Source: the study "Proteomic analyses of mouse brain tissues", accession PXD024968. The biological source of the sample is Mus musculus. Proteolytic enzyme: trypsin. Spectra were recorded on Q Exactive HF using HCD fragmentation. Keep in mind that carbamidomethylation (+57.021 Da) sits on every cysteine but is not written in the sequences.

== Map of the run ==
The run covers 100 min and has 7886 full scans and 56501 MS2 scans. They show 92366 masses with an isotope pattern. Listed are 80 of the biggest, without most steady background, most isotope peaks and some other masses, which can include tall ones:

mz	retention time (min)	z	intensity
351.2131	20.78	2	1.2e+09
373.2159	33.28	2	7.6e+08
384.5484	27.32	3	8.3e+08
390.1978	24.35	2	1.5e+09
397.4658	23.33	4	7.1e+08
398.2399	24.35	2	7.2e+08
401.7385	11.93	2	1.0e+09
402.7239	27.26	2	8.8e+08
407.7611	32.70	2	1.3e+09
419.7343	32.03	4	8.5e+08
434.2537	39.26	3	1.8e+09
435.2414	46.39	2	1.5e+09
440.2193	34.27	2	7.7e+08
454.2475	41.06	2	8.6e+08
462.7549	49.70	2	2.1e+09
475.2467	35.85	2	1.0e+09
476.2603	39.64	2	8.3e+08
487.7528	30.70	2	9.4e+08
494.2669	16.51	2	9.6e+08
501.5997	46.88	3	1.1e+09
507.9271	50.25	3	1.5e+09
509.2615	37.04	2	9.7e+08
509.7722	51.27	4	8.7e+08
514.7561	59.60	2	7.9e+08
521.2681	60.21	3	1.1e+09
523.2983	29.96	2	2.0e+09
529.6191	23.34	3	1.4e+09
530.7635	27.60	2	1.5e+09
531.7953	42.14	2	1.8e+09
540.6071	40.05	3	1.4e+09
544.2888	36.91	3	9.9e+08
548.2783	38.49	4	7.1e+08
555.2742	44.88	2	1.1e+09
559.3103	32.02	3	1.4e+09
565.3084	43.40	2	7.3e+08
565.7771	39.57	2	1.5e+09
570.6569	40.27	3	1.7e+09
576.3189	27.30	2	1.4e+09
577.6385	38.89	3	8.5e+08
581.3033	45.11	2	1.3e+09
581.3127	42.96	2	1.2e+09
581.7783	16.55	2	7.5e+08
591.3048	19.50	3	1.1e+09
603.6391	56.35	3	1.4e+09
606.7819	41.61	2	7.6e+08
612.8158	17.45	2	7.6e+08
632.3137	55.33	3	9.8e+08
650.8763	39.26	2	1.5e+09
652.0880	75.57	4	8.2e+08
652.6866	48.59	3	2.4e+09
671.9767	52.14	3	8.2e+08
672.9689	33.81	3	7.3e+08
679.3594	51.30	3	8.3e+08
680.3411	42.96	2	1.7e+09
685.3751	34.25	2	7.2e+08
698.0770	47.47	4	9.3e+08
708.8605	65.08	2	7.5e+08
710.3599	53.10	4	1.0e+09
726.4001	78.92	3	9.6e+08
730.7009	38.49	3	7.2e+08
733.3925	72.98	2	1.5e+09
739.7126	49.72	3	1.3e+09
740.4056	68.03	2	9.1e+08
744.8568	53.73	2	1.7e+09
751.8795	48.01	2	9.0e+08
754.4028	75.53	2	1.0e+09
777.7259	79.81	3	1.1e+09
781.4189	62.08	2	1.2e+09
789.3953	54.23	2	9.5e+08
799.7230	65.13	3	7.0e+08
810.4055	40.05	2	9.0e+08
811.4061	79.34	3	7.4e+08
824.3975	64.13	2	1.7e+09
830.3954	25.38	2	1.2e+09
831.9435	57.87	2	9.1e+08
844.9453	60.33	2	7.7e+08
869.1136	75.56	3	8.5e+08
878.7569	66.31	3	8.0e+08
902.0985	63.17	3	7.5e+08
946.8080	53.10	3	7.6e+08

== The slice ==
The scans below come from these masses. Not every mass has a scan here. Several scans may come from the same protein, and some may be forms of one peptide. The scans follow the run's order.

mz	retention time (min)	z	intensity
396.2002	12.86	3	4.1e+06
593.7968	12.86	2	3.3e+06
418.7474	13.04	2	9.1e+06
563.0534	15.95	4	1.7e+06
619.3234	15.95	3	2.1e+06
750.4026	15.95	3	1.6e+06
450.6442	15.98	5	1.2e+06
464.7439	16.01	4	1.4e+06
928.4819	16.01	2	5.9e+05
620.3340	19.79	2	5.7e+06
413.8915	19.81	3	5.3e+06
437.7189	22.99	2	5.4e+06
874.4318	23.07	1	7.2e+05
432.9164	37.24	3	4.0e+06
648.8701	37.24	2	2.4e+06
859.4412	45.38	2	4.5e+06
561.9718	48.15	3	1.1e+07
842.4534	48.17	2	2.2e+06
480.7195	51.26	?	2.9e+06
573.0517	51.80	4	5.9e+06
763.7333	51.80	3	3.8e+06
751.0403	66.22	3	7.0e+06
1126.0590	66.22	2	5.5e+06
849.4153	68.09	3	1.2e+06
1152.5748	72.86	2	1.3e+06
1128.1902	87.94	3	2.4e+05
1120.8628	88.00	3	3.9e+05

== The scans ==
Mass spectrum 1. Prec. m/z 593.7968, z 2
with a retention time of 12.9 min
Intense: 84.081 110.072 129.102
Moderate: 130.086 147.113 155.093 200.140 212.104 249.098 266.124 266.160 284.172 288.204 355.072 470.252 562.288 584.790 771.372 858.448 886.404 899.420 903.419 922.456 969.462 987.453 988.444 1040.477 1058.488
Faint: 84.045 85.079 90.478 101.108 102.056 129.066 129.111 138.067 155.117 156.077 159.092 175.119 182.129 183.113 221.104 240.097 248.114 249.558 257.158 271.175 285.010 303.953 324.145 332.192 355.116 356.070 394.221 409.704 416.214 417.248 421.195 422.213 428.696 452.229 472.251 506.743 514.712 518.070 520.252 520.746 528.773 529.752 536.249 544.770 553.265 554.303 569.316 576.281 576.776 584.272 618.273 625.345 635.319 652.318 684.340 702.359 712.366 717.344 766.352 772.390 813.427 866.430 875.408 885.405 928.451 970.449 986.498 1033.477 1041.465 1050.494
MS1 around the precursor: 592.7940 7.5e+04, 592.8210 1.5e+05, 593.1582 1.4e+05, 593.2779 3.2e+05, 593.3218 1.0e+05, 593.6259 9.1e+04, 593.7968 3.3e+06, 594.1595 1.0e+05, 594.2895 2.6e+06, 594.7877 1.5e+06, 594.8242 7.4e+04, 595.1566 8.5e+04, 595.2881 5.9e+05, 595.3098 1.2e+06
Possible identities: {"KATDSDVWHK": "99%"}
Explained peaks: y1 at 147.113; y2 at 284.172; y3 at 470.252; y4 at 569.316; y5 at 684.340; y6 at 771.372; y7 at 886.404; y8 at 987.453; y9 at 1058.488; y9^2 at 529.752; b2 at 200.140; b4 at 416.214; b6 at 618.273; b7 at 717.344; b8 at 903.419; b9 at 1040.477; b9^2 at 520.746; y1-18 at 129.102; y1-17 at 130.086; y2-18 at 266.160; y9-17 at 1041.465; b2-18 at 182.129; b2-17 at 183.113; b8-18 at 885.405; a1 at 101.108; prec-18^2 at 584.790; imm. K-17 at 84.081; imm. H at 110.072; imm. W at 159.092

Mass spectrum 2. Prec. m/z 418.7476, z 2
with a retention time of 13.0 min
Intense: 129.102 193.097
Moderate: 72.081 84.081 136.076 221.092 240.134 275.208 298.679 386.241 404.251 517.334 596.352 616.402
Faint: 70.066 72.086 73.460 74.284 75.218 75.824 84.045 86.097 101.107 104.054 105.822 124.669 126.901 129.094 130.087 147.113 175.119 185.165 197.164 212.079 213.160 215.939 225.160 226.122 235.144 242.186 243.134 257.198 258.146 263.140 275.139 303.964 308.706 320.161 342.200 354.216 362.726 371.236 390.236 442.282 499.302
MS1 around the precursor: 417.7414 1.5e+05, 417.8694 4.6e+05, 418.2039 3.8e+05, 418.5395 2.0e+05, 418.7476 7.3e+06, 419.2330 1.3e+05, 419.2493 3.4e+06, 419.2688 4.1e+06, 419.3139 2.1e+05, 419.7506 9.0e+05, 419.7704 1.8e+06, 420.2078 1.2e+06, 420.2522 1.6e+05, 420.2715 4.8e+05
Possible identities: {"GYVIEKK": "99%"}
Explained peaks: y1 at 147.113; y2 at 275.208; y3 at 404.251; y4 at 517.334; y5 at 616.402; y5^2 at 308.706; y6^2 at 390.236; b2 at 221.092; b3 at 320.161; y1-18 at 129.102; y1-17 at 130.087; y2-18 at 257.198; y3-18 at 386.241; a2 at 193.097; int. VI-28 at 185.165; int. VI at 213.160; int. YV-28 at 235.144; int. EK-18 at 240.134; int. IE at 243.134; int. EK at 258.146; int. YV at 263.140; int. VIE at 342.200; imm. V at 72.081; imm. E-18 at 84.045; imm. K-17 at 84.081; imm. L/I at 86.097; imm. K at 101.107; imm. Y at 136.076

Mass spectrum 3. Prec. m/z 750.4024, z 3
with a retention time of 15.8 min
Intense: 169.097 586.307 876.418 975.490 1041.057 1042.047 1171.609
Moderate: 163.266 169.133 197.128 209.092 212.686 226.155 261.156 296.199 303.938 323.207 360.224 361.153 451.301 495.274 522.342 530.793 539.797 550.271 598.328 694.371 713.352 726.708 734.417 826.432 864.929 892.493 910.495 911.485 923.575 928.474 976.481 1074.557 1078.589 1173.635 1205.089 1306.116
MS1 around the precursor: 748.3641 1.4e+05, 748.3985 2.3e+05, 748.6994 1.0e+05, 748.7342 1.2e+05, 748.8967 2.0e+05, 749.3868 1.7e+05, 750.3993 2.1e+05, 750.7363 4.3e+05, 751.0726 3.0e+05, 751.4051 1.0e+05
Possible identities: {"APPKKPDSKEPVVYDTHVNK": "99%"}
Explained peaks: y2 at 261.156; y3 at 360.224; y5 at 598.328; y6 at 713.352; y7 at 876.418; y8 at 975.490; y9 at 1074.557; y10 at 1171.609; y10^2 at 586.307; y16^2 at 928.474; y18^2 at 1041.057; y18^3 at 694.371; b2 at 169.097; b5 at 522.342; b7 at 734.417; b10 at 1078.589; b10^2 at 539.797; b15^2 at 826.432; b10-18^2 at 530.793; int. PV-28 at 169.133; int. PV at 197.128; int. PK at 226.155; int. PVV at 296.199; int. PPK at 323.207; int. PPKK at 451.301

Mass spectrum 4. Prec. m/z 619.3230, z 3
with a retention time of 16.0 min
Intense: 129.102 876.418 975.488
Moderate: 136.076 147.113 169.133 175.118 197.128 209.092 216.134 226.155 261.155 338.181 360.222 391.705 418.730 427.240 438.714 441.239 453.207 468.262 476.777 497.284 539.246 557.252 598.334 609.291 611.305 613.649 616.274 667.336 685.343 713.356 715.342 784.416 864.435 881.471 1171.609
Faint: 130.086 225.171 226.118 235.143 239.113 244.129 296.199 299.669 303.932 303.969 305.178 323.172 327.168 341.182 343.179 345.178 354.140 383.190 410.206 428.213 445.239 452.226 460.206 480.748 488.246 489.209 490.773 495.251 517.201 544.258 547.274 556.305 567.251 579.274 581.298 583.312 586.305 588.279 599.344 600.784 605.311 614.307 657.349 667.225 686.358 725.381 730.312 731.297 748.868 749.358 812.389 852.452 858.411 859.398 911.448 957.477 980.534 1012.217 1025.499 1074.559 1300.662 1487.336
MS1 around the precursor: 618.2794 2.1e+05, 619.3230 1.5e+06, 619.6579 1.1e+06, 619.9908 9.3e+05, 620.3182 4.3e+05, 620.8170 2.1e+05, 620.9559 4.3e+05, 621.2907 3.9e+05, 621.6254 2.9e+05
Against scan 3, the neutral mass is about 393.24 Da lighter. Recurring here: that scan's y3, y5, y6, y7, y8, y9, y10 and y10^2. Shifted by that mass, divided by the ion's charge: that scan's b7 to 341.182 (b3 here), b10 to 685.343 (b6 here), b10^2 to 343.179 (b6^2 here).
Possible identities: {"KPDSKEPVVYDTHVNK": "99%"}
Explained peaks: y1 at 147.113; y2 at 261.155; y3 at 360.222; y4 at 497.284; y5 at 598.334; y5^2 at 299.669; y6 at 713.356; y7 at 876.418; y7^2 at 438.714; y8 at 975.488; y8^2 at 488.246; y9 at 1074.559; y10 at 1171.609; y10^2 at 586.305; y11 at 1300.662; y15^2 at 864.435; b2 at 226.155; b3 at 341.182; b4 at 428.213; b5 at 556.305; b6 at 685.343; b6^2 at 343.179; b7^2 at 391.705; b8 at 881.471; b8^2 at 441.239; b9 at 980.534; b9^2 at 490.773; b13^2 at 748.868; y1-18 at 129.102; y1-17 at 130.086; y2-17 at 244.129; y5-17 at 581.298; y7-18 at 858.411; y7-17 at 859.398; y8-18 at 957.477; b3-18 at 323.172; b4-18 at 410.206; b6-18 at 667.336; b7-17^2 at 383.190; prec-17^3 at 613.649; int. PV-28 at 169.133; int. PV at 197.128; int. SK at 216.134; int. TH at 239.113; int. PVV at 296.199; int. SKE-18 at 327.168; int. THV at 338.181; int. SKE at 345.178; int. DTH at 354.140; int. THVN at 452.226; int. DTHV at 453.207; int. DSKE at 460.206; int. YDTH at 517.201; int. PDSKE at 557.252; imm. Y at 136.076

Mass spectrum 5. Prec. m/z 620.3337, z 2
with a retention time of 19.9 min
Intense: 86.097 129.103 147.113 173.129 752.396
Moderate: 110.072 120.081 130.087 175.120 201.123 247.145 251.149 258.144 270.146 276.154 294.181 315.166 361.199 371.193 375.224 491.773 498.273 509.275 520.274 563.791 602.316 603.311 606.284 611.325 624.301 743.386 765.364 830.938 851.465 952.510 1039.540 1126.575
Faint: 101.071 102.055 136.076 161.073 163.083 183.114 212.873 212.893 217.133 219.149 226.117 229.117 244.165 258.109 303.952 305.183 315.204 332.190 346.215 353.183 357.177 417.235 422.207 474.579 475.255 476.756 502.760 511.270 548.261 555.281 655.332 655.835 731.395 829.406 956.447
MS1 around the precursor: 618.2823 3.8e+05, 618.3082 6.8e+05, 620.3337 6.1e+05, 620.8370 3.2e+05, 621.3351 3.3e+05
Possible identities: {"LSSTVKDTNFK": "99%"}
Explained peaks: y1 at 147.113; y2 at 294.181; y4 at 509.275; y5 at 624.301; y6 at 752.396; y7 at 851.465; y8 at 952.510; y8^2 at 476.756; y9 at 1039.540; y9^2 at 520.274; y10 at 1126.575; y10^2 at 563.791; b2 at 201.123; b7 at 731.395; y1-18 at 129.103; y1-17 at 130.087; y5-18 at 606.284; y7-18^2 at 417.235; y9-18^2 at 511.270; y10-17^2 at 555.281; b2-18 at 183.114; b3-18 at 270.146; b4-18 at 371.193; a2 at 173.129; prec-18^2 at 611.325; imm. L/I at 86.097; imm. F at 120.081

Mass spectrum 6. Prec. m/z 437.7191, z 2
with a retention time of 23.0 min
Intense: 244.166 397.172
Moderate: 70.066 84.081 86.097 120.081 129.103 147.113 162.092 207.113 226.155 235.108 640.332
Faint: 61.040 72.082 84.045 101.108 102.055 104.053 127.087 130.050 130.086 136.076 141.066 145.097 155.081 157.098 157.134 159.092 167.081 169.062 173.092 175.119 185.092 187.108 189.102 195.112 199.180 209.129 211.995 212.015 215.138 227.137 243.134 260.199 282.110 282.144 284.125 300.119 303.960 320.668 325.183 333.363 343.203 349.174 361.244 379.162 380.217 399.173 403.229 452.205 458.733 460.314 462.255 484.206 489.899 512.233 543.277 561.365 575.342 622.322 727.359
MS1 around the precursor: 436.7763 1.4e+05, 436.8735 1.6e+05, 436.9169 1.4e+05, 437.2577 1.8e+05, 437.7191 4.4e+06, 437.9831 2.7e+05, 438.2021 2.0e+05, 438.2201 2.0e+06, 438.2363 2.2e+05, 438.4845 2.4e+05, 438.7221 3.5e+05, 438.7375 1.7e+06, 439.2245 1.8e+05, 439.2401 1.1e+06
Possible identities: {"FSPPSDPK": "99%"}
Explained peaks: y1 at 147.113; y2 at 244.166; y5 at 543.277; y6 at 640.332; y6^2 at 320.668; y7 at 727.359; b2 at 235.108; y1-18 at 129.103; y1-17 at 130.086; y2-18 at 226.155; y2-17 at 227.137; y6-18 at 622.322; a2 at 207.113; int. SP-28 at 157.098; int. SP-18 at 167.081; int. SP at 185.092; int. PP at 195.112; int. PSD-18 at 282.110; int. SPP at 282.144; int. PSD at 300.119; int. PPSD at 397.172; imm. P at 70.066; imm. K-17 at 84.081; imm. K at 101.108; imm. F at 120.081

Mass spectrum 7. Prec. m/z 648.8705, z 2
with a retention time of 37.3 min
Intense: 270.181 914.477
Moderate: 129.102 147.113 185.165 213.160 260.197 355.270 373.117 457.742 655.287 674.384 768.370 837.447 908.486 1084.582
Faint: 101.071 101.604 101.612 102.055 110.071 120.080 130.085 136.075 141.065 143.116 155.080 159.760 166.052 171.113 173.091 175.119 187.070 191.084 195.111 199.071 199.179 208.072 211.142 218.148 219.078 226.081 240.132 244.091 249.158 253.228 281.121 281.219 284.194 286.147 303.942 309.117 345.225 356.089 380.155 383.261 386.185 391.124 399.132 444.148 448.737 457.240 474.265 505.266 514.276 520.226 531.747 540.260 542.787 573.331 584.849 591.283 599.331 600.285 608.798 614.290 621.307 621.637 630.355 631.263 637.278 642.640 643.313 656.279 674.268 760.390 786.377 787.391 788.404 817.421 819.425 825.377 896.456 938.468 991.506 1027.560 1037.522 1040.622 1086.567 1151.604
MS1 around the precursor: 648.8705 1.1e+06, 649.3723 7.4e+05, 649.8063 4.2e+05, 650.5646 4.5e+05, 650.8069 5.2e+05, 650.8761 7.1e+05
Possible identities: {"VIGLPGPCKDIK": "99%"}
Explained peaks: y1 at 147.113; y2 at 260.197; y7 at 817.421; y8 at 914.477; y8^2 at 457.742; y9 at 1027.560; y9^2 at 514.276; y10 at 1084.582; y10^2 at 542.787; y11^2 at 599.331; b2 at 213.160; b3 at 270.181; b4 at 383.261; y1-18 at 129.102; y1-17 at 130.085; y8-18 at 896.456; y8-18^2 at 448.737; a2 at 185.165; a4 at 355.270; int. IG-28 at 143.116; int. PG at 155.080; int. IG at 171.113; int. LP at 211.142; int. IGL at 284.194; int. PCK at 386.185; int. PGPCK at 540.260; int. PGPCKD at 655.287
Another precursor seems to contribute: ENM(ox)AYTVEGIR (2+, m/z 649.81): y1 at 175.119; b2 at 244.091; y3 at 345.225; y4 at 474.265; y5 at 573.331; y6 at 674.384; y7 at 837.447; y8 at 908.486

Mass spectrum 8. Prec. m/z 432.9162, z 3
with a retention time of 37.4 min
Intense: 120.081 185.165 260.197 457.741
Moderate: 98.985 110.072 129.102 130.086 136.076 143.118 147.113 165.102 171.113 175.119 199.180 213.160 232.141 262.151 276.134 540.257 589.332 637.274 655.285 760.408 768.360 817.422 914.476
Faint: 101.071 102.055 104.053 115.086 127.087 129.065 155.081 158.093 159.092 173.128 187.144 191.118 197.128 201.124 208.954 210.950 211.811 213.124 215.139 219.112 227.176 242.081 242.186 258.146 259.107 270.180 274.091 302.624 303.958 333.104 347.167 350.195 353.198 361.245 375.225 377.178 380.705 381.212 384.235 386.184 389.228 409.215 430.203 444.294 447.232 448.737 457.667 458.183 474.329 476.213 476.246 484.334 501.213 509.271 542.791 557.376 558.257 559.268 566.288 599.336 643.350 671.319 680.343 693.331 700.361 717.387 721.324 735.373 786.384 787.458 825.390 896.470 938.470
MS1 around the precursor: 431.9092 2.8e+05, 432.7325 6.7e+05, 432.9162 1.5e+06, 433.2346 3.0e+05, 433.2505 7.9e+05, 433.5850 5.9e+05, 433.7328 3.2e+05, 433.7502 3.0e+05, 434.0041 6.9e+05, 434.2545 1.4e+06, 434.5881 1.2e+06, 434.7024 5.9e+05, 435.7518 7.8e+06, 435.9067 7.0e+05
Same neutral mass as scan 7, in a different charge state and at about the same time. The peaks in common include that scan's b3, y1, y2, y7, y8, y8^2, y10^2 and y11^2.
Possible identities: {"VIGLPGPCKDIK": "99%"}
Explained peaks: y1 at 147.113; y2 at 260.197; y3 at 375.225; y6 at 760.408; y6^2 at 380.705; y7 at 817.422; y7^2 at 409.215; y8 at 914.476; y8^2 at 457.741; y10^2 at 542.791; y11^2 at 599.336; b2 at 213.160; b3 at 270.180; y1-18 at 129.102; y1-17 at 130.086; y8-18 at 896.470; y8-18^2 at 448.737; a2 at 185.165; a3 at 242.186; int. PCK at 386.184; int. PCKD at 501.213; int. PGPCK at 540.257; int. PGPCKD at 655.285
Another precursor seems to contribute: RDTGQYVLTLK (3+, m/z 431.91): y3 at 361.245; b4 at 430.203; y4 at 474.329; b6 at 721.324

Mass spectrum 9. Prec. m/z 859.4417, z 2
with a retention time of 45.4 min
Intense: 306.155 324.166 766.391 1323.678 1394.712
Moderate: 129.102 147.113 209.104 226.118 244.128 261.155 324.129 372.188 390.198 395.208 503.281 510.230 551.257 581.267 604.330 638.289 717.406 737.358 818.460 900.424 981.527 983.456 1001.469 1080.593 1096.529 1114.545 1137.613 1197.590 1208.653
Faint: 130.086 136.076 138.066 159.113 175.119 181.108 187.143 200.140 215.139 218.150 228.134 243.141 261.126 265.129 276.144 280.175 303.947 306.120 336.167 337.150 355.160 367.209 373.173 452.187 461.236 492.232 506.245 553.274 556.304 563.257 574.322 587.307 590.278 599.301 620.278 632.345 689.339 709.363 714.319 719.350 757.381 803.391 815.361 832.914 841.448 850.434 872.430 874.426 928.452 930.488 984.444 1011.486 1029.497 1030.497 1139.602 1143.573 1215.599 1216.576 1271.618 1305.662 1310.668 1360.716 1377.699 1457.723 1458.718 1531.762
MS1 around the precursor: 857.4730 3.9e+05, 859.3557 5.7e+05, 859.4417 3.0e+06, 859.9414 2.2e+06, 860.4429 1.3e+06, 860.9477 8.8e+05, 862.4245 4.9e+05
Possible identities: {"SVHADAGVYTITLENK": "99%"}
Explained peaks: y1 at 147.113; y2 at 261.155; y3 at 390.198; y4 at 503.281; y5 at 604.330; y7 at 818.460; y8 at 981.527; y9 at 1080.593; y10 at 1137.613; y11 at 1208.653; y12 at 1323.678; y13 at 1394.712; y14 at 1531.762; y14^2 at 766.391; b3 at 324.166; b4 at 395.208; b5 at 510.230; b6 at 581.267; b7 at 638.289; b8 at 737.358; b9 at 900.424; b10 at 1001.469; b11 at 1114.545; b12 at 1215.599; b14 at 1457.723; y1-18 at 129.102; y1-17 at 130.086; y2-17 at 244.128; y3-18 at 372.188; y3-17 at 373.173; y5-17 at 587.307; y12-18 at 1305.662; y13-17 at 1377.699; y14-18^2 at 757.381; b3-18 at 306.155; b6-18 at 563.257; b7-18 at 620.278; b8-18 at 719.350; b10-18 at 983.456; b10-18^2 at 492.232; b12-18 at 1197.590; b12-18^2 at 599.301; b13-18 at 1310.668; a2 at 159.113; a4 at 367.209; a6 at 553.274; a8 at 709.363; a9 at 872.430; prec-18^2 at 850.434; int. HA-28 at 181.108; int. TI-28 at 187.143; int. HA at 209.104; int. TI at 215.139; int. AGV at 228.134; int. HAD at 324.129; imm. Y at 136.076; b14+i at 1458.718

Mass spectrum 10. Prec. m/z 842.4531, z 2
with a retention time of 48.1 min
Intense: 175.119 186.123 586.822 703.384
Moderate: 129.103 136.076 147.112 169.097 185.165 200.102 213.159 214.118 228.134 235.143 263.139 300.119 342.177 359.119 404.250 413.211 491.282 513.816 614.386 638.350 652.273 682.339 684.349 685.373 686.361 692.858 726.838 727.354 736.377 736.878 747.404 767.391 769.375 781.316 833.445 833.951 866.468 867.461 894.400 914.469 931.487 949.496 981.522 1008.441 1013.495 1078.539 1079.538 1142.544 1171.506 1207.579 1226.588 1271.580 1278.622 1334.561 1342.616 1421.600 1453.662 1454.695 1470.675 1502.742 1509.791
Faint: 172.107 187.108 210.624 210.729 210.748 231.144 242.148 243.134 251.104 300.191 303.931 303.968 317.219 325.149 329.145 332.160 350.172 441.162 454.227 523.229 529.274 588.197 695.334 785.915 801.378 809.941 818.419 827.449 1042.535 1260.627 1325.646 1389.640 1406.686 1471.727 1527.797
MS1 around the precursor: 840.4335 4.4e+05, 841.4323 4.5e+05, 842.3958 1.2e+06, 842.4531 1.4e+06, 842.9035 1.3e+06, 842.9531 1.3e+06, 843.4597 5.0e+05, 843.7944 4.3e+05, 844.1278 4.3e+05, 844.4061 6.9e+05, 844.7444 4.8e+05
Possible identities: {"IVSPDLQLDASVRDR": "99%"}
Explained peaks: y1 at 175.119; y6 at 703.384; y7 at 818.419; y8 at 931.487; y10^2 at 586.822; y12^2 at 692.858; y13^2 at 736.377; y14^2 at 785.915; b2 at 213.159; b3 at 300.191; b9 at 981.522; b14 at 1509.791; y6-18 at 685.373; y6-17 at 686.361; y7-17 at 801.378; y8-17 at 914.469; y9-17 at 1042.535; y12-17^2 at 684.349; a2 at 185.165; prec-18^2 at 833.445; int. SPD at 300.119; int. PDLQ at 454.227; int. PDLQLD at 682.339; y13^2+i at 736.878
Another precursor seems to contribute: NVQAEEM(ox)VEFSSGLK (2+, m/z 842.40): y1 at 147.112; b2 at 214.118; y3 at 317.219; b3 at 342.177; y4 at 404.250; b4 at 413.211; y5 at 491.282; y6 at 638.350; y7 at 767.391; y9 at 1013.495; y10 at 1142.544; y11 at 1271.580; y12 at 1342.616; y13 at 1470.675

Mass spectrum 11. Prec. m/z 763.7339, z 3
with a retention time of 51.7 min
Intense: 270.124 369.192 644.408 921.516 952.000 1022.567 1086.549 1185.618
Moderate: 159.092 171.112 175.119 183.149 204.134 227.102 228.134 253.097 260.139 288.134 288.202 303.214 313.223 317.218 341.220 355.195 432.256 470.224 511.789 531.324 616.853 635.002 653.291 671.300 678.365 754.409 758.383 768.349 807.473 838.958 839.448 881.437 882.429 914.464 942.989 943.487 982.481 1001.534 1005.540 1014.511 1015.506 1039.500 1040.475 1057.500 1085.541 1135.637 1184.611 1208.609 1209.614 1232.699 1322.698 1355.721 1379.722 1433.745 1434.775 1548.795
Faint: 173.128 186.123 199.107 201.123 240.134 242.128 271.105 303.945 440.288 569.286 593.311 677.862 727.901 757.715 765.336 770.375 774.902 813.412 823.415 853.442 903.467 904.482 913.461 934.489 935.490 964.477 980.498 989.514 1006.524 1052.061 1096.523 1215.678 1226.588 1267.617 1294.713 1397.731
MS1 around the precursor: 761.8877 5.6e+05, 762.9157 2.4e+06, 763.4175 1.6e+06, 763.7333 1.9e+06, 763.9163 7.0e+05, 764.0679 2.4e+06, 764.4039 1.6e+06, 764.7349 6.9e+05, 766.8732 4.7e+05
Possible identities: {"WTVPEKDGGSPITNYIVEKR": "99%"}
Explained peaks: y1 at 175.119; y2 at 303.214; y3 at 432.256; y4 at 531.324; y5 at 644.408; y6 at 807.473; y7 at 921.516; y8 at 1022.567; y8^2 at 511.789; y9 at 1135.637; y10 at 1232.699; y10^2 at 616.853; y14 at 1548.795; y14^2 at 774.902; y15^2 at 838.958; y16^2 at 903.467; y17^2 at 952.000; y17^3 at 635.002; y18^2 at 1001.534; y19^2 at 1052.061; b2 at 288.134; b10 at 1057.500; y7-17 at 904.482; y8-17 at 1005.540; y10-17 at 1215.678; y17-18^2 at 942.989; y17-17^2 at 943.487; b2-18 at 270.124; b3-18 at 369.192; b10-17 at 1040.475; a2 at 260.139; int. TV-28 at 173.128; int. PE-28 at 199.107; int. TV at 201.123; int. PE at 227.102; int. PEK at 355.195; int. PEKD at 470.224; imm. W at 159.092

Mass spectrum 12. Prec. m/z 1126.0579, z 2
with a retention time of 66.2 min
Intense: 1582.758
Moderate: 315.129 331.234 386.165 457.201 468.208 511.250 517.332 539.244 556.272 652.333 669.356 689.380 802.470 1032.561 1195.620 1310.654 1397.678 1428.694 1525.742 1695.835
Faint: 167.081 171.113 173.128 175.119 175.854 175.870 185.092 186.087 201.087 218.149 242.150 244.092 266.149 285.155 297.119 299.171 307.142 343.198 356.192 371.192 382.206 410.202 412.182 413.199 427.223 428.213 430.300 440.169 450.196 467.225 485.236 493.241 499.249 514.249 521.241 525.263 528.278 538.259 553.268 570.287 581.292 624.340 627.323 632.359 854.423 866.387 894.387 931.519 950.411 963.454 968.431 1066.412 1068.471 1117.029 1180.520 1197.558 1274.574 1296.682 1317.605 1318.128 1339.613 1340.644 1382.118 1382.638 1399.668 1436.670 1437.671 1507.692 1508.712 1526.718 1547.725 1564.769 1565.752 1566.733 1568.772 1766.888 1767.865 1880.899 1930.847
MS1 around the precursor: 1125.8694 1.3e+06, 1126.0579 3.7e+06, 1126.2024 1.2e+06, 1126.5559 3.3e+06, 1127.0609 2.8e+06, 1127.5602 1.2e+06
Possible identities: {"VAAENAIGQSDYTEIGDSVLAK": "99%"}
Explained peaks: y2 at 218.149; y3 at 331.234; y4 at 430.300; y5 at 517.332; y6 at 632.359; y7 at 689.380; y8 at 802.470; y9 at 931.519; y10 at 1032.561; y11 at 1195.620; y12 at 1310.654; y13 at 1397.678; y14 at 1525.742; y15 at 1582.758; y16 at 1695.835; y17 at 1766.888; y18 at 1880.899; b2 at 171.113; b3 at 242.150; b4 at 371.192; b5 at 485.236; b6 at 556.272; b7 at 669.356; b9 at 854.423; y14-17 at 1508.712; y15-18 at 1564.769; y15-17 at 1565.752; b5-18 at 467.225; b5-17 at 468.208; b6-18 at 538.259; b6-17 at 539.244; b7-17 at 652.333; a4 at 343.198; a6 at 528.278; int. NA at 186.087; int. AE at 201.087; int. EN at 244.092; int. AEN-18 at 297.119; int. NAI at 299.171; int. AEN at 315.129; int. NAIG at 356.192; int. AAEN at 386.165; int. ENAI at 428.213

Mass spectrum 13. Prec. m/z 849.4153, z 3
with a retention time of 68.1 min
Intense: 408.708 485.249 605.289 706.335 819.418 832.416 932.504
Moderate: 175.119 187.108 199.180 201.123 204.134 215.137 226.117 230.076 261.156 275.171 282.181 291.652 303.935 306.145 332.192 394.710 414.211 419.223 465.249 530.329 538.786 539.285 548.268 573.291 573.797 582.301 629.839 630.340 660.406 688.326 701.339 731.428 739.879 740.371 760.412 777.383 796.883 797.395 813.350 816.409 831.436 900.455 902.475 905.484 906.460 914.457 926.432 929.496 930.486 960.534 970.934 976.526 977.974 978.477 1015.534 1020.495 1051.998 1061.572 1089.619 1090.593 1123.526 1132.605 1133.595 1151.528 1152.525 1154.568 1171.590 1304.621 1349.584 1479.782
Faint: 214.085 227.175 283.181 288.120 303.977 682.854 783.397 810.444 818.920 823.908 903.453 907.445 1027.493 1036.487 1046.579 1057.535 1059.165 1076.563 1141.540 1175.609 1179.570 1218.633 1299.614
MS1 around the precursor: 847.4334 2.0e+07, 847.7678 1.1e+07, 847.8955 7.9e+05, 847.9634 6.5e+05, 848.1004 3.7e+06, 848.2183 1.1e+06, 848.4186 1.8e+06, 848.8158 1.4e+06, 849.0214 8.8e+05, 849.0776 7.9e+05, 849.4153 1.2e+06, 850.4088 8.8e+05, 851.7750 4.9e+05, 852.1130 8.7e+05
Possible identities: {"NDGGSPVTHYIVECLAWDPTGKK selected as M+2": "60%"}
Explained peaks: y5 at 530.329; y7 at 831.436; y8 at 902.475; y10 at 1175.609; y11 at 1304.621; y18^2 at 1057.535; b2 at 230.076; b11 at 1141.540; y15-17^2 at 900.455; b11-18 at 1123.526

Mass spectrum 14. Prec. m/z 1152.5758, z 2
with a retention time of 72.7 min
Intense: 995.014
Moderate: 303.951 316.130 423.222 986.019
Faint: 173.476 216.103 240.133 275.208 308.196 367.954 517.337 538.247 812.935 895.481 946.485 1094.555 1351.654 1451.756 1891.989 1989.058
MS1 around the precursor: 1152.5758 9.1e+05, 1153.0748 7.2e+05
Possible identities: {"WEPPLDDGGSEIINYTLEKK": "90%"}
Explained peaks: y2 at 275.208; y4 at 517.337; y7 at 895.481; y13 at 1451.756; y17 at 1891.989; y17^2 at 946.485; y18^2 at 995.014; b2 at 316.130; y18-18^2 at 986.019; int. PPL at 308.196; int. PPLD at 423.222

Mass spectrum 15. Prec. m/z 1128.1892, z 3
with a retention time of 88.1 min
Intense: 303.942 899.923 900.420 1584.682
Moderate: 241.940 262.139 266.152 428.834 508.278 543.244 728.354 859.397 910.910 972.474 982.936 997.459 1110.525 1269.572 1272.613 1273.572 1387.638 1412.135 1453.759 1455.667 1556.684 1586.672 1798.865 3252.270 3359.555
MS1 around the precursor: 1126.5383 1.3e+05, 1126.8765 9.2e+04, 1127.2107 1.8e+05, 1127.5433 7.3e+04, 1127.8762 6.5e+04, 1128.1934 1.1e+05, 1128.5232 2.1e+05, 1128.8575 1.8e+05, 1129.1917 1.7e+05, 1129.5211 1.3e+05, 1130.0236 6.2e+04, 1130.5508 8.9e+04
Possible identities: {"VADTSSTTIELEWEPPAFNGGGEIMGYFVDK + a sodium ion in place of a proton (+21.982 Da) (site open)": "40%"}
Explained peaks: y2 at 262.139; y4 at 508.278; y6 at 728.354; y7 at 859.397; y8 at 972.474; y12 at 1272.613; y17 at 1798.865; y17^2 at 899.923; b12 at 1269.572; b13 at 1455.667; b14 at 1584.682; y17^2+i at 900.420

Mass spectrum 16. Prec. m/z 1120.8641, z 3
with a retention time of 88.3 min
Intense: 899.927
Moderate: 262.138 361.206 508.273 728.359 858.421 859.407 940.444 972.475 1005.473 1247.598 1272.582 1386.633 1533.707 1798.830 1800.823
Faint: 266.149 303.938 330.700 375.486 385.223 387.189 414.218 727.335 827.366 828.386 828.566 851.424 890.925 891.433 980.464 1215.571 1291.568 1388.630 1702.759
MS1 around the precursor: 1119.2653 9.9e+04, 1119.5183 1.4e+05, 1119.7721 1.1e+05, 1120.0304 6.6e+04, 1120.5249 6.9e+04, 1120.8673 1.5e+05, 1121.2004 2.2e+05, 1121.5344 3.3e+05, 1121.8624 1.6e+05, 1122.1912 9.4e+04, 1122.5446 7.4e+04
Possible identities: {"VADTSSTTIELEWEPPAFNGGGEIMGYFVDK": "90%"}
Explained peaks: y2 at 262.138; y3 at 361.206; y4 at 508.273; y6 at 728.359; y7 at 859.407; y8 at 972.475; y11 at 1215.571; y12 at 1272.582; y13 at 1386.633; y14 at 1533.707; y17 at 1798.830; y17^2 at 899.927; b4 at 387.189; b10 at 1005.473; b12 at 1247.598; y17-18^2 at 890.925; b9-18 at 858.421; int. PPA at 266.149; y17-18^2+i at 891.433

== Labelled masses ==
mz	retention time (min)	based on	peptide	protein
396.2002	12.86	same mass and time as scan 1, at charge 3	KATDSDVWHK	Ttn
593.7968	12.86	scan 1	KATDSDVWHK	Ttn
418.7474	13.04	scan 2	GYVIEKK	Ttn
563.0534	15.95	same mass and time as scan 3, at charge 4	APPKKPDSKEPVVYDTHVNK	Ttn
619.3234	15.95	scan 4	KPDSKEPVVYDTHVNK	Ttn
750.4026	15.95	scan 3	APPKKPDSKEPVVYDTHVNK	Ttn
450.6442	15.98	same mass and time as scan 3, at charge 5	APPKKPDSKEPVVYDTHVNK	Ttn
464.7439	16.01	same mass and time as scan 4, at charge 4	KPDSKEPVVYDTHVNK	Ttn
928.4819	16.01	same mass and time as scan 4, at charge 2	KPDSKEPVVYDTHVNK	Ttn
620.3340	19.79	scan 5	LSSTVKDTNFK	Ttn
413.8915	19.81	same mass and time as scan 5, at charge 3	LSSTVKDTNFK	Ttn
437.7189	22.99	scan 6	FSPPSDPK	Ttn
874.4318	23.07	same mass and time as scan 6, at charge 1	FSPPSDPK	Ttn
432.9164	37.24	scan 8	VIGLPGPCKDIK	Ttn
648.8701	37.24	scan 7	VIGLPGPCKDIK	Ttn
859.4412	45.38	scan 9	SVHADAGVYTITLENK	Ttn
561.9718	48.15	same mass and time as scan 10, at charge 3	IVSPDLQLDASVRDR	Ttn
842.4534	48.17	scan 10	IVSPDLQLDASVRDR	Ttn
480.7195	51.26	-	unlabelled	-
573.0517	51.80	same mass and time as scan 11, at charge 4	WTVPEKDGGSPITNYIVEKR	Ttn
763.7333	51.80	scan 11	WTVPEKDGGSPITNYIVEKR	Ttn
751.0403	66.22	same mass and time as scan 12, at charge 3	VAAENAIGQSDYTEIGDSVLAK	Ttn
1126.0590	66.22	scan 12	VAAENAIGQSDYTEIGDSVLAK	Ttn
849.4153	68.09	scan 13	NDGGSPVTHYIVECLAWDPTGKK selected as M+2 (uncertain)	Ttn, if the peptide is right
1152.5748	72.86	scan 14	WEPPLDDGGSEIINYTLEKK	Ttn
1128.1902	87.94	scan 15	VADTSSTTIELEWEPPAFNGGGEIMGYFVDK and a sodium ion in place of a proton (+21.982 Da), position not fixed by the fragments (only a guess)	Ttn, if the peptide is right
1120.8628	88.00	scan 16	VADTSSTTIELEWEPPAFNGGGEIMGYFVDK	Ttn

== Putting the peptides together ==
- Scans 1, 2, 3, 4, 5, 6, 7, 8, 9, 10, 11, 12, 14 and 16: 13 peptides of Titin (Ttn, A2ASS6). These scans cover residues 15612-15632, 15893-15912, 15946-15967, 16238-16253, 16265-16276, 16611-16630, 16776-16783, 16799-16829, 17734-17740, 17942-17961 and 18308-18322 of its 35213 residues. Scans 13 and 15 may belong here too.